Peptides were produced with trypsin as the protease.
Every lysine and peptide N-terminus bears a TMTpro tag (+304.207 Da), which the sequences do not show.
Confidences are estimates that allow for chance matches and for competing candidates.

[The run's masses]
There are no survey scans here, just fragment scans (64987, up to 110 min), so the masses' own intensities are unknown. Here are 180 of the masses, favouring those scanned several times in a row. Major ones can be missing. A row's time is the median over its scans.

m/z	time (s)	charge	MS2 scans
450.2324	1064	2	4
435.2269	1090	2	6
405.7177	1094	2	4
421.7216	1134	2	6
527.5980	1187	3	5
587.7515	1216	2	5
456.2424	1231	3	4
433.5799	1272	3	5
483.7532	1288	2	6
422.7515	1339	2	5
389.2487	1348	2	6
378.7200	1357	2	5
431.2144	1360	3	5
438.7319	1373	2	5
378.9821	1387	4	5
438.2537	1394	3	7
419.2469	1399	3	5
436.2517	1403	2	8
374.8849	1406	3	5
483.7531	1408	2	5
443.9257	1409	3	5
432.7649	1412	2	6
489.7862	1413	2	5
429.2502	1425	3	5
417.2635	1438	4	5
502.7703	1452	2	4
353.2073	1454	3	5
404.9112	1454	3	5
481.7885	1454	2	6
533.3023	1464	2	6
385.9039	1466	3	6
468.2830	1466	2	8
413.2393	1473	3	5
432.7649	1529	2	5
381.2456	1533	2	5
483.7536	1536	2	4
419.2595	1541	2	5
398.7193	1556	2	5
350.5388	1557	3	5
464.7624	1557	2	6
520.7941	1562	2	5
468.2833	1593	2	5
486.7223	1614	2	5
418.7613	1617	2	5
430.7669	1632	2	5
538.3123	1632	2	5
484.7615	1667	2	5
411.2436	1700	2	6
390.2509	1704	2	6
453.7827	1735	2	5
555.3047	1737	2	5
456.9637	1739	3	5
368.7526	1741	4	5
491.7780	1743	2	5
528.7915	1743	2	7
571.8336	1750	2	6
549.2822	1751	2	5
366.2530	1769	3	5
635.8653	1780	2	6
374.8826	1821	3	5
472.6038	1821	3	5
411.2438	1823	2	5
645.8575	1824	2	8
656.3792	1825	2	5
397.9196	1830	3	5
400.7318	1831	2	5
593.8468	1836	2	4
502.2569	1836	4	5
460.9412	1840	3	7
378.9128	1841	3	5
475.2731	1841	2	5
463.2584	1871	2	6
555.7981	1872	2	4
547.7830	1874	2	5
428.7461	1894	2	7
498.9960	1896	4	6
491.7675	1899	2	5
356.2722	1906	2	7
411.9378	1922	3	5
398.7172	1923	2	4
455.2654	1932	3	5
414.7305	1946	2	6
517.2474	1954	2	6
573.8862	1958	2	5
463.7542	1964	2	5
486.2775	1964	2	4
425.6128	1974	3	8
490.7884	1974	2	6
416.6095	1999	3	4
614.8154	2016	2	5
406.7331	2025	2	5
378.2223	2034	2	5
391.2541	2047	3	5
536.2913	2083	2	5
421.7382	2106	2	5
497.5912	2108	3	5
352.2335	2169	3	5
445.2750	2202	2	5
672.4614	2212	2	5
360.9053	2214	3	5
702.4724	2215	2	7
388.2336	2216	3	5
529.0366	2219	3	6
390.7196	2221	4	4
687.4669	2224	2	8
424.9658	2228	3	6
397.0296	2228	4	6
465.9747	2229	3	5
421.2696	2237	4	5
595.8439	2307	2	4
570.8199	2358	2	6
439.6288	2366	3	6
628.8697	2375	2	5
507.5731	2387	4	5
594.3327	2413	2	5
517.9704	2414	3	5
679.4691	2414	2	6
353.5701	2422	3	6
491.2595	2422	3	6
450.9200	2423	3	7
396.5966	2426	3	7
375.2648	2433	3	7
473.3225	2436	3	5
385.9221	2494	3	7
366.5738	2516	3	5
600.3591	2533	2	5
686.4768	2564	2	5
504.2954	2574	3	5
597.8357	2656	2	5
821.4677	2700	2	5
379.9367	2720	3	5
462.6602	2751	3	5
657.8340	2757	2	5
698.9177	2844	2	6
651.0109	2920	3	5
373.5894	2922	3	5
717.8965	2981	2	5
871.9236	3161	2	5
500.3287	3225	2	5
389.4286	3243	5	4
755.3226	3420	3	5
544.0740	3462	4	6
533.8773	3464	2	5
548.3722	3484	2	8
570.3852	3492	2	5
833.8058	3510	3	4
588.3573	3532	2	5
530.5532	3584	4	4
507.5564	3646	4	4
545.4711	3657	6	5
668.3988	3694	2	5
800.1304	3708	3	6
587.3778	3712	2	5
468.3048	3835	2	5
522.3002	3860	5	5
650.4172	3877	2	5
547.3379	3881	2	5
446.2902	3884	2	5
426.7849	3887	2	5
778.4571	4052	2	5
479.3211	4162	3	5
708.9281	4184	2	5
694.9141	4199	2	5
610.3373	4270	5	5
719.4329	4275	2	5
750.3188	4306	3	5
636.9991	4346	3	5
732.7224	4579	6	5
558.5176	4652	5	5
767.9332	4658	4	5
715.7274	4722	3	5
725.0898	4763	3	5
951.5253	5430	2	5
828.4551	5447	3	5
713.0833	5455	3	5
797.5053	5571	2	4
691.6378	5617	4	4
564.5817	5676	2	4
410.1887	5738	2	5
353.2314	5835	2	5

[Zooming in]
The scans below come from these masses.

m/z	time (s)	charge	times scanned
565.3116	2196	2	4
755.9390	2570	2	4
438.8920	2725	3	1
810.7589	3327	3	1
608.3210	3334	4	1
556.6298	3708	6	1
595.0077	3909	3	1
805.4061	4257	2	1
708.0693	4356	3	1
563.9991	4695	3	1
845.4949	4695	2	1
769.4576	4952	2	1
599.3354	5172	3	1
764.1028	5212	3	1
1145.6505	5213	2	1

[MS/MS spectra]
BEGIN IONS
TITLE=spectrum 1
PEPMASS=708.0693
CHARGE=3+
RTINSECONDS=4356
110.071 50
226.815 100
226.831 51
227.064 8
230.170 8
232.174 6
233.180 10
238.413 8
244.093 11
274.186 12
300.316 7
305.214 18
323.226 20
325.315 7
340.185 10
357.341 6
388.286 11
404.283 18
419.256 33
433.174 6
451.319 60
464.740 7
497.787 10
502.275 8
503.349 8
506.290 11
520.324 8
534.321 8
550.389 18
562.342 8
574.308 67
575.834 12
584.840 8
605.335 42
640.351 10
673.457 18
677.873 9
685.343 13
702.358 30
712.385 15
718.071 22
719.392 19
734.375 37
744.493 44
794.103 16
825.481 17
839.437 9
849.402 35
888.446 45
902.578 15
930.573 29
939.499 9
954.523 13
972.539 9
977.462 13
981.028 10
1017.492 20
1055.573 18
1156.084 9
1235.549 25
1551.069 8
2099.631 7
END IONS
Identified fragments:
451.319	y1 +K
550.389	y2 +V
825.481	y5 +GSM
954.523	y6 +E
1055.573	y7 +T
404.283	b1 +V
503.349	b2 +V
673.457	b4 +LG
744.493	b5 +A
930.573	b6 +W
534.321	b7++ +H
584.840	b8++ +T
677.873	b10++ +EG
575.834	b8-H2O++
640.351	b9-H2O++
712.385	b11-H2O++
902.578	a6
110.071	H immonium
305.214	cleaved tag
Top candidate: VVLGAWHTEGSMVK
Confidence in the match: secure, 99%
Other contenders: none close
Probable second peptide in the scan: NWEDQEEWQGGWVR (3+, m/z 708.33): y2 274.186, y5 574.308, b2 605.335, b3 734.375, b4 849.402, y7 888.446, b5 977.462, y8 1017.492, b7 1235.549

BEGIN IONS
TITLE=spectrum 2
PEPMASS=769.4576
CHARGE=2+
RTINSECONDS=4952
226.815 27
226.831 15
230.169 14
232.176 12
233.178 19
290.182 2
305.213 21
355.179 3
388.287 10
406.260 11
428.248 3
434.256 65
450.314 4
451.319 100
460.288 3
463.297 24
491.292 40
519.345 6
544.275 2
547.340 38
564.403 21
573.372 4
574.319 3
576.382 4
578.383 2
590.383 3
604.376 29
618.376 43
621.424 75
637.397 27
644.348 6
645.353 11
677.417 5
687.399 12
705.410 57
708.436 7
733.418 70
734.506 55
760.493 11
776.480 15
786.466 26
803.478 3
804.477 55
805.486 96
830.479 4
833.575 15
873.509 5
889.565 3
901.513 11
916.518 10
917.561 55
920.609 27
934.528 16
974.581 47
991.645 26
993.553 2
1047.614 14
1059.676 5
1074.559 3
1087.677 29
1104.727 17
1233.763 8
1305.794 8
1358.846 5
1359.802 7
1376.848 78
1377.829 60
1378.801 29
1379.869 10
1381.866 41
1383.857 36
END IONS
Identified fragments:
451.319	y1 +K
637.397	y2 +W
708.436	y3 +A
805.486	y4 +P
934.528	y5 +E
1047.614	y6 +L
491.292	b1 +W
604.376	b2 +L
733.418	b3 +E
901.513	b5 +PA
916.518	y5-H2O
463.297	a1
576.382	a2
873.509	a5
305.213	cleaved tag
Top candidate: WLEPAWK
Confidence in the match: secure, 99%
Other contenders: none close
Probable second peptide in the scan: EIASVLGIK (2+, m/z 769.49): b2 547.340, y2 564.403, b3 618.376, y3 621.424, b4 705.410, y4 734.506, b5 804.477, y5 833.575, b6 917.561, y6 920.609, b7 974.581, y7 991.645, y8 1104.727

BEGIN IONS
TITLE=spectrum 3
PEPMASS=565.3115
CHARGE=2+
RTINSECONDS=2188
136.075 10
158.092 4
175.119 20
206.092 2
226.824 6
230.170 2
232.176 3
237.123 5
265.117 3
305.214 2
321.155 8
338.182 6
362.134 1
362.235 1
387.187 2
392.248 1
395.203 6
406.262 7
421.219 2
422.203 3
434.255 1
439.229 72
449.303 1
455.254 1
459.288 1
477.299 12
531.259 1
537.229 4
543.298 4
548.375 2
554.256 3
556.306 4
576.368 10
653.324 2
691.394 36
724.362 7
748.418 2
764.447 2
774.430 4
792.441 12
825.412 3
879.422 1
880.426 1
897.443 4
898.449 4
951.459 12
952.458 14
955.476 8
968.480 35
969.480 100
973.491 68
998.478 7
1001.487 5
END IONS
Identified fragments:
175.119	y1 +R
338.182	y2 +Y
439.229	y3 +T
554.256	y4 +D
653.324	y5 +V
724.362	y6 +A
406.262	b1 +T
477.299	b2 +A
576.368	b3 +V
691.394	b4 +D
792.441	b5 +T
158.092	y1-NH3
321.155	y2-NH3
421.219	y3-H2O
422.203	y3-NH3
537.229	y4-NH3
459.288	b2-H2O
774.430	b5-H2O
449.303	a2
548.375	a3
764.447	a5
556.306	parent-H2O++
237.123	internal TY-CO
265.117	internal TY
387.187	internal AVDT
136.075	Y immonium
305.214	cleaved tag
Top candidate: TAVDTYR
Confidence in the match: secure, 99%
Other contenders: none close

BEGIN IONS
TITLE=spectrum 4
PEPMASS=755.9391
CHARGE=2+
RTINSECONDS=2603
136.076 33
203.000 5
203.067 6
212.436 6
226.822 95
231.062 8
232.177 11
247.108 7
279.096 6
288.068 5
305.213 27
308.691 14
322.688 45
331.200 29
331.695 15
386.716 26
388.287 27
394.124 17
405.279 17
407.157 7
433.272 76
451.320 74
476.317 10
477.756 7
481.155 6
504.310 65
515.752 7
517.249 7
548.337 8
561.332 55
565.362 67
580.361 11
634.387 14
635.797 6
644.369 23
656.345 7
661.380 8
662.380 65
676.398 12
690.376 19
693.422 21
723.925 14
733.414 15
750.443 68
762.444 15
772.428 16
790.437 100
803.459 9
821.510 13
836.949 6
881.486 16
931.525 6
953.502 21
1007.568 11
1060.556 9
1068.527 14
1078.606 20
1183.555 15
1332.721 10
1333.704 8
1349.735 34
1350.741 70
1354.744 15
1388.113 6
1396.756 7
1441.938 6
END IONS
Identified fragments:
451.320	y1 +K
580.361	y2 +E
821.510	y4 +LQ
1007.568	y6 +GE
1078.606	y7 +A
433.272	b1 +Q
504.310	b2 +A
561.332	b3 +G
690.376	b4 +E
803.459	b5 +L
931.525	b6 +Q
1060.556	b7 +E
405.279	a1
476.317	a2
305.213	cleaved tag
Top candidate: QAGELQEK
Confidence in the match: secure, 99%
Other contenders: none close
Probable second peptide in the scan: GAAGTQYDDSNMGQNK (3+, m/z 755.71): y2 565.362, b5 662.380, y3 693.422, y4 750.443, b6 790.437, y5 881.486, b7 953.502, b8 1068.527, b9 1183.555

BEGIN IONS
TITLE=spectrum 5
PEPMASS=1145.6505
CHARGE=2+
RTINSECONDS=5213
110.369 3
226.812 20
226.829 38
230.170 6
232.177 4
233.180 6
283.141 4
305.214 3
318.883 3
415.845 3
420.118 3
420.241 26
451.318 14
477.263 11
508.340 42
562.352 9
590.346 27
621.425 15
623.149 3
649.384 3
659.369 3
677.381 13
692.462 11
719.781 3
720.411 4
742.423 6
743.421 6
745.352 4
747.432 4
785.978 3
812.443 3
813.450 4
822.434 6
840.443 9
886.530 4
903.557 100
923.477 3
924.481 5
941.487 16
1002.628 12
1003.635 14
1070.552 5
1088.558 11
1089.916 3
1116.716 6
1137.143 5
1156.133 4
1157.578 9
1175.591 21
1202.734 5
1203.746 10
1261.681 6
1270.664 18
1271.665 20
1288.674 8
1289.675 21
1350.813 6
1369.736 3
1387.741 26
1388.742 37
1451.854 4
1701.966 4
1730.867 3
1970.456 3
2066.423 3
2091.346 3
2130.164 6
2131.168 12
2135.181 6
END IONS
Identified fragments:
451.318	y1 +K
508.340	y2 +G
621.425	y3 +L
692.462	y4 +A
903.557	y6 +PN
1002.628	y7 +V
1202.734	y9 +SI
420.241	b1 +D
477.263	b2 +G
590.346	b3 +I
677.381	b4 +S
840.443	b5 +Y
941.487	b6 +T
1088.558	b7 +F
1175.591	b8 +S
1288.674	b9 +I
1387.741	b10 +V
886.530	y6-NH3
659.369	b4-H2O
822.434	b5-H2O
923.477	b6-H2O
1070.552	b7-H2O
1157.578	b8-H2O
1270.664	b9-H2O
1369.736	b10-H2O
562.352	a3
649.384	a4
812.443	a5
1137.143	parent-NH3++
283.141	internal PNA
305.214	cleaved tag
1003.635	y7 isotope
1271.665	b9-H2O isotope
1388.742	b10 isotope
Top candidate: DGISYTFSIVPNALGK
Confidence in the match: secure, 99%
Other contenders: none close

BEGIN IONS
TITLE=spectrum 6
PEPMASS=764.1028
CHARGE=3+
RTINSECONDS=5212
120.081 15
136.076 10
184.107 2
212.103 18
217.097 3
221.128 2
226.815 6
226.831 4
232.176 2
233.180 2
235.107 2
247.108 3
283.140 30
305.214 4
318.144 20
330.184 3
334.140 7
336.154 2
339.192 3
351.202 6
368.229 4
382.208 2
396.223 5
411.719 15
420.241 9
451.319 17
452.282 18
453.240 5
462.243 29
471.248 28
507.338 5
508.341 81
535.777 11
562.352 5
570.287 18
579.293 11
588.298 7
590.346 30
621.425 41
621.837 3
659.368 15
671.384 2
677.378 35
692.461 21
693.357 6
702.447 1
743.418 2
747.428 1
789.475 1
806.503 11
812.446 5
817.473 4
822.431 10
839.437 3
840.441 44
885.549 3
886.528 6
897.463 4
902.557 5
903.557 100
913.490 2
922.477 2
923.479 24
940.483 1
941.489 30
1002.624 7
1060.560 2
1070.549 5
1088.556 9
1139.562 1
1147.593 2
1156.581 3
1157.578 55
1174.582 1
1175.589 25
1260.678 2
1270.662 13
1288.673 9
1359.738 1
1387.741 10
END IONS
Same neutral mass as scan 5, in a different charge state and at about the same time. The peaks in common include that scan's b9, b10, y1, y2, y3, y4, y6 and y7.
Identified fragments:
451.319	y1 +K
508.341	y2 +G
621.425	y3 +L
692.461	y4 +A
806.503	y5 +N
903.557	y6 +P
452.282	y6++
1002.624	y7 +V
420.241	b1 +D
590.346	b3 +GI
677.378	b4 +S
840.441	b5 +Y
941.489	b6 +T
1088.556	b7 +F
1175.589	b8 +S
1288.673	b9 +I
1387.741	b10 +V
789.475	y5-NH3
886.528	y6-NH3
659.368	b4-H2O
822.431	b5-H2O
923.479	b6-H2O
1070.549	b7-H2O
1157.578	b8-H2O
1270.662	b9-H2O
562.352	a3
812.446	a5
913.490	a6
1060.560	a7
1147.593	a8
1260.678	a9
1359.738	a10
184.107	internal PN-CO
212.103	internal PN
217.097	internal FS-H2O
235.107	internal FS
283.140	internal PNA
318.144	internal TFS-H2O
336.154	internal TFS
382.208	internal VPNA
396.223	internal PNAL
120.081	F immonium
136.076	Y immonium
305.214	cleaved tag
Top candidate: DGISYTFSIVPNALGK
Confidence in the match: secure, 99%
Other contenders: none close

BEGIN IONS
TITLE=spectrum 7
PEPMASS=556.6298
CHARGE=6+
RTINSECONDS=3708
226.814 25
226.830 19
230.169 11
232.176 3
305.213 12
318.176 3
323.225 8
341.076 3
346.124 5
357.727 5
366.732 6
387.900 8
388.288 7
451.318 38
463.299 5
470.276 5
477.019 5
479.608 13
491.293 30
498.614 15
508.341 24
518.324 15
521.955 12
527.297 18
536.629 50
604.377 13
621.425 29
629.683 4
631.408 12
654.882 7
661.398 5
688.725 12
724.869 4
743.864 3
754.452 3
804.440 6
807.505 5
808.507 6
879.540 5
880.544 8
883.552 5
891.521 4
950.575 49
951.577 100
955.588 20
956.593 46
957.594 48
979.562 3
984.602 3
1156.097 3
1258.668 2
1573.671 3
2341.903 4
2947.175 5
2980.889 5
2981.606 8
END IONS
Identified fragments: no ion series assigned
Top candidate: unknown

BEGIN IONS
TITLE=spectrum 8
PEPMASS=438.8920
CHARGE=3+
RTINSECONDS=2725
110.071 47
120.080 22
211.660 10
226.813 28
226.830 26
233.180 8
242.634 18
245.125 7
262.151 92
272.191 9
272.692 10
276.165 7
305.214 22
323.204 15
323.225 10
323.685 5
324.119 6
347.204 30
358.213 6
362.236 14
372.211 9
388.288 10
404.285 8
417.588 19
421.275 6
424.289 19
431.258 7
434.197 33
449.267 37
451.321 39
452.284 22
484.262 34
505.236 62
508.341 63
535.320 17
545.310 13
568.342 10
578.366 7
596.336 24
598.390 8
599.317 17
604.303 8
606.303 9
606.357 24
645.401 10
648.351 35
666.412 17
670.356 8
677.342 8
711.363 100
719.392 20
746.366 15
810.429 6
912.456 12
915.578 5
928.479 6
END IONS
Identified fragments:
262.151	y2 +SR
434.197	y4 +GD
505.236	y5 +A
604.303	y6 +V
362.236	b1 +G
449.267	b2 +S
596.336	b3 +F
711.363	b4 +D
810.429	b5 +V
245.125	y2-NH3
431.258	b2-H2O
421.275	a2
568.342	a3
120.080	F immonium
305.214	cleaved tag
Top candidate: GSFDVAGDSR
Confidence in the match: secure, 99%
Other contenders: none close
Probable second peptide in the scan: VEDALHATR (3+, m/z 439.25): y2 276.165, y3 347.204, y4 484.262, b3 648.351, b4 719.392, y8 912.456

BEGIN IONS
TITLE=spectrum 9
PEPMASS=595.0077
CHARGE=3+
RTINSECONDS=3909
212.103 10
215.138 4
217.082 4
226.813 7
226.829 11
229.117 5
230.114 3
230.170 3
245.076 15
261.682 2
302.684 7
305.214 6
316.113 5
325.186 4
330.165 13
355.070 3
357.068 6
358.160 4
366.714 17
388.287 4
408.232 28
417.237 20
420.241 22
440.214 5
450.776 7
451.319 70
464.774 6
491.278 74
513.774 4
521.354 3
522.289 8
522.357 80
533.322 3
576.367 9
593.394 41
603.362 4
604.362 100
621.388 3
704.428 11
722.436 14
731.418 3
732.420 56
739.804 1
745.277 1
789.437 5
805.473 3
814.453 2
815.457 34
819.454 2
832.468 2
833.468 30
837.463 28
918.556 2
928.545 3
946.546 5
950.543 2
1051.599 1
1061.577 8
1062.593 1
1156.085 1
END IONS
Identified fragments:
451.319	y1 +K
522.357	y2 +A
261.682	y2++
593.394	y3 +A
722.436	y4 +E
837.463	y5 +D
950.543	y6 +L
1051.599	y7 +T
420.241	b1 +N(+0.98)
491.278	b2 +A
604.362	b3 +I
732.420	b4 +Q
833.468	b5 +T
946.546	b6 +L
1061.577	b7 +D
704.428	y4-H2O
819.454	y5-H2O
815.457	b5-H2O
928.545	b6-H2O
576.367	a3
805.473	a5
918.556	a6
212.103	internal QT-H2O
215.138	internal TL
217.082	internal DE-CO
229.117	internal LD
230.114	internal QT
245.076	internal DE
316.113	internal DEA
330.165	internal TLD
358.160	internal LDE
305.214	cleaved tag
Top candidate: N(+0.98)AIQTLDEAAK
Confidence in the match: secure, 99%
Other contenders: none close

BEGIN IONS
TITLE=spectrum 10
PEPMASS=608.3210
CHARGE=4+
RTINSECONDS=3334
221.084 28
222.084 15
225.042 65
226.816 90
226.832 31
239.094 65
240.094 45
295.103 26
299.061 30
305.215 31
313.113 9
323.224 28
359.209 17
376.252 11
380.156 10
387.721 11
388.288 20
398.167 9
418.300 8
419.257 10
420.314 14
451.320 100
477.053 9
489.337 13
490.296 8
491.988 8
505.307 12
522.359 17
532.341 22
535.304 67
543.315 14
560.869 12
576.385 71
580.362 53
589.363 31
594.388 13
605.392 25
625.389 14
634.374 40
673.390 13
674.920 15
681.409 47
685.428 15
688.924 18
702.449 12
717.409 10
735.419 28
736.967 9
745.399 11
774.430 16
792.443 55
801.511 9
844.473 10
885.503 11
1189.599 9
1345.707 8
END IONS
Identified fragments:
451.320	y1 +K
580.362	y2 +E
681.409	y3 +T
844.473	y4 +Y
535.304	b2 +TE
634.374	b3 +V
735.419	b4 +T
792.443	b5 +G
1189.599	b10
717.409	b4-H2O
774.430	b5-H2O
398.167	internal PGAGD
305.215	cleaved tag
Top candidate: TEVTGPGAGDVGPGSYTEK
Confidence in the match: secure, 99%
Other contenders: none close

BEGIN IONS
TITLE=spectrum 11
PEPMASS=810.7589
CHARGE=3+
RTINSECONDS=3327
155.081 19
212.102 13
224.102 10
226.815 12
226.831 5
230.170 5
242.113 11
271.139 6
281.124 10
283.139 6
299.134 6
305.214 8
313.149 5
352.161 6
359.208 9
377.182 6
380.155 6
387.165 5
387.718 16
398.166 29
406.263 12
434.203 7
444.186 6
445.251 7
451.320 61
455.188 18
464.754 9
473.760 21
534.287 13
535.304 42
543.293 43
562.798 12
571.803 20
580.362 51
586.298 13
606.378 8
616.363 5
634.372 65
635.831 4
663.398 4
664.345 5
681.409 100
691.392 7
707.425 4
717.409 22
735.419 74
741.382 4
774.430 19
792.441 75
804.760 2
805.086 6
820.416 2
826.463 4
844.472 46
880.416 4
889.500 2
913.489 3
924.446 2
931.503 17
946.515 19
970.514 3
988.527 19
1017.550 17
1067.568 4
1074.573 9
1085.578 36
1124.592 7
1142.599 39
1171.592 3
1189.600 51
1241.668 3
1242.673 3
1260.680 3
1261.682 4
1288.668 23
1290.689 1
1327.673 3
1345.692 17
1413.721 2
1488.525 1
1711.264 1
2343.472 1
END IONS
Same neutral mass as scan 10, in a different charge state and at about the same time. Recurring here: scan 10's b3, b4, b5, b10, y1, y2, y3 and y4.
Identified fragments:
451.320	y1 +K
580.362	y2 +E
681.409	y3 +T
844.472	y4 +Y
931.503	y5 +S
988.527	y6 +G
1085.578	y7 +P
543.293	y7++
1142.599	y8 +G
571.803	y8++
1241.668	y9 +V
1413.721	y11 +GD
406.263	b1 +T
535.304	b2 +E
634.372	b3 +V
735.419	b4 +T
792.441	b5 +G
889.500	b6 +P
946.515	b7 +G
1017.550	b8 +A
1074.573	b9 +G
1189.600	b10 +D
1288.668	b11 +V
1345.692	b12 +G
663.398	y3-H2O
826.463	y4-H2O
913.489	y5-H2O
970.514	y6-H2O
1067.568	y7-H2O
534.287	y7-H2O++
1124.592	y8-H2O
562.798	y8-H2O++
616.363	b3-H2O
717.409	b4-H2O
774.430	b5-H2O
1171.592	b10-H2O
1327.673	b12-H2O
606.378	a3
707.425	a4
1260.680	a11
804.760	parent-H2O+++
805.086	parent-NH3+++
155.081	internal GP
212.102	internal GPG
224.102	internal PGS-H2O
242.113	internal PGS
283.139	internal GPGA
299.134	internal GPGS
313.149	internal TGPG
398.166	internal PGAGD
305.214	cleaved tag
1242.673	y9 isotope
1261.682	a11 isotope
Top candidate: TEVTGPGAGDVGPGSYTEK
Confidence in the match: secure, 99%
Other contenders: none close

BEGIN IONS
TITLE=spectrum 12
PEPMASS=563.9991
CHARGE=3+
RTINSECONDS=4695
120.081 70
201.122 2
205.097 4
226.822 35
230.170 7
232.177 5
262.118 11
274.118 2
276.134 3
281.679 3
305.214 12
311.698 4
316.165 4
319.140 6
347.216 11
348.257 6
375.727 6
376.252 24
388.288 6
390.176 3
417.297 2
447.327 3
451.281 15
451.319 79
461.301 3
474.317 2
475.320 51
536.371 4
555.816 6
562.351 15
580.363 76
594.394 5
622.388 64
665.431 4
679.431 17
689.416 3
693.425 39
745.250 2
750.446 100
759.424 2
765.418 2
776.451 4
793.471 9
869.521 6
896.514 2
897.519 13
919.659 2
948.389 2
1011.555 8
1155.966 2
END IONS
Identified fragments:
451.319	y1 +K
580.363	y2 +E
679.431	y3 +V
793.471	y4 +N
376.252	b1 +A
475.320	b2 +V
622.388	b3 +F
693.425	b4 +A
750.446	b5 +G
897.519	b6 +F
1011.555	b7 +N
562.351	y2-H2O
281.679	y2-H2O++
776.451	y4-NH3
348.257	a1
447.327	a2
594.394	a3
665.431	a4
869.521	a6
205.097	internal GF
262.118	internal FN
276.134	internal FAG
319.140	internal GFN
390.176	internal AGFN
120.081	F immonium
305.214	cleaved tag
Top candidate: AVFAGFNVEK
Confidence in the match: secure, 99%
Other contenders: none close

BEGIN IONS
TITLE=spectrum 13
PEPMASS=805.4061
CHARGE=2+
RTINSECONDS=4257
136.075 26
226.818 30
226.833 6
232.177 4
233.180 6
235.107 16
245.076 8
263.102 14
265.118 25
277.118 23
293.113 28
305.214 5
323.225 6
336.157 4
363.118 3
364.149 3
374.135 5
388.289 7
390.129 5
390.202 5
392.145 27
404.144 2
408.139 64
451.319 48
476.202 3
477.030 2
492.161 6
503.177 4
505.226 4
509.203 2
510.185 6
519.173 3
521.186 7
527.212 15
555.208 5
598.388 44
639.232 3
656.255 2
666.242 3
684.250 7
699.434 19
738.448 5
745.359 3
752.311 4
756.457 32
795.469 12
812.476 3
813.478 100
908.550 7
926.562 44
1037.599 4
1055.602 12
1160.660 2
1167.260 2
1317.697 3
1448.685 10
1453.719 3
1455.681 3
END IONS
Identified fragments: no ion series assigned
Top candidate: no peptide assigned

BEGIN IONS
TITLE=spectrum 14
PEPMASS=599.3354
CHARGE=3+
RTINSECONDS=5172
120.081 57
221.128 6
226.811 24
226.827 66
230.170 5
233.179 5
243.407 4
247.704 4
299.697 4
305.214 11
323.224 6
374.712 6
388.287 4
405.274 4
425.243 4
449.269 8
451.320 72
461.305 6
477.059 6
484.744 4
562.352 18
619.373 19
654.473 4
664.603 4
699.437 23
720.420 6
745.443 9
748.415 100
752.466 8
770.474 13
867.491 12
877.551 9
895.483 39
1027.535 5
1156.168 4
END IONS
Identified fragments:
451.320	y1 +K
299.697	y2++ +F
699.437	y3 +T
770.474	y4 +A
449.269	b2 +SG
562.352	b3 +L
619.373	b4 +G
748.415	b5 +E
895.483	b6 +F
752.466	y4-H2O
720.420	a5
867.491	a6
120.081	F immonium
305.214	cleaved tag
Top candidate: SGLGEFMATFK
Confidence in the match: secure, 99%
Other contenders: none close

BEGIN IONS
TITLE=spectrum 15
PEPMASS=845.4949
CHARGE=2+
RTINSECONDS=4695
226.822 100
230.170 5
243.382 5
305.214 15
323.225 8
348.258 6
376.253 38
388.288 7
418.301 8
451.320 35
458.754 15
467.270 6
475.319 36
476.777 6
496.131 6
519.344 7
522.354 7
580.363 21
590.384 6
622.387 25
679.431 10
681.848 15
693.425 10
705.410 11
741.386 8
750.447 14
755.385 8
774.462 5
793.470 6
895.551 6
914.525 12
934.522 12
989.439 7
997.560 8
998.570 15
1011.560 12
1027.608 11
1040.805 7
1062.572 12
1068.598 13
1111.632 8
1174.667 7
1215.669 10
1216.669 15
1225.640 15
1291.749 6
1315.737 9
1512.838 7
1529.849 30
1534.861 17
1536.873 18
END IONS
Same neutral mass as scan 12, in a different charge state and at about the same time. The peaks in common include scan 12's b3, b4, b5, b7, y1, y2, y3 and y4.
Identified fragments:
451.320	y1 +K
580.363	y2 +E
679.431	y3 +V
793.470	y4 +N
997.560	y6 +GF
1068.598	y7 +A
1215.669	y8 +F
376.253	b1 +A
475.319	b2 +V
622.387	b3 +F
693.425	b4 +A
750.447	b5 +G
1011.560	b7 +FN
348.258	a1
305.214	cleaved tag
Top candidate: AVFAGFNVEK
Confidence in the match: secure, 99%
Other contenders: none close
Probable second peptide in the scan: LTADQTQYHFLSGFTAK (3+, m/z 846.13): b2 519.344, y2 522.354, b3 590.384, b4 705.410, y6 914.525, b6 934.522, y7 1027.608, b7 1062.572, b8 1225.640

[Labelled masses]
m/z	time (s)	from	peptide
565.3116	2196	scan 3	TAVDTYR
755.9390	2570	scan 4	QAGELQEK
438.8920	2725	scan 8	GSFDVAGDSR
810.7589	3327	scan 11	TEVTGPGAGDVGPGSYTEK
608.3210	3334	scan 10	TEVTGPGAGDVGPGSYTEK
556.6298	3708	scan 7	unlabelled
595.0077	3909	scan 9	N(+0.98)AIQTLDEAAK
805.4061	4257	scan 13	unlabelled
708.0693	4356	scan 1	VVLGAWHTEGSMVK
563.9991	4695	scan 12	AVFAGFNVEK
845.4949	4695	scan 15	AVFAGFNVEK
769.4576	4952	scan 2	WLEPAWK
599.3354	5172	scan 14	SGLGEFMATFK
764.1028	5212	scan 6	DGISYTFSIVPNALGK
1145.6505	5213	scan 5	DGISYTFSIVPNALGK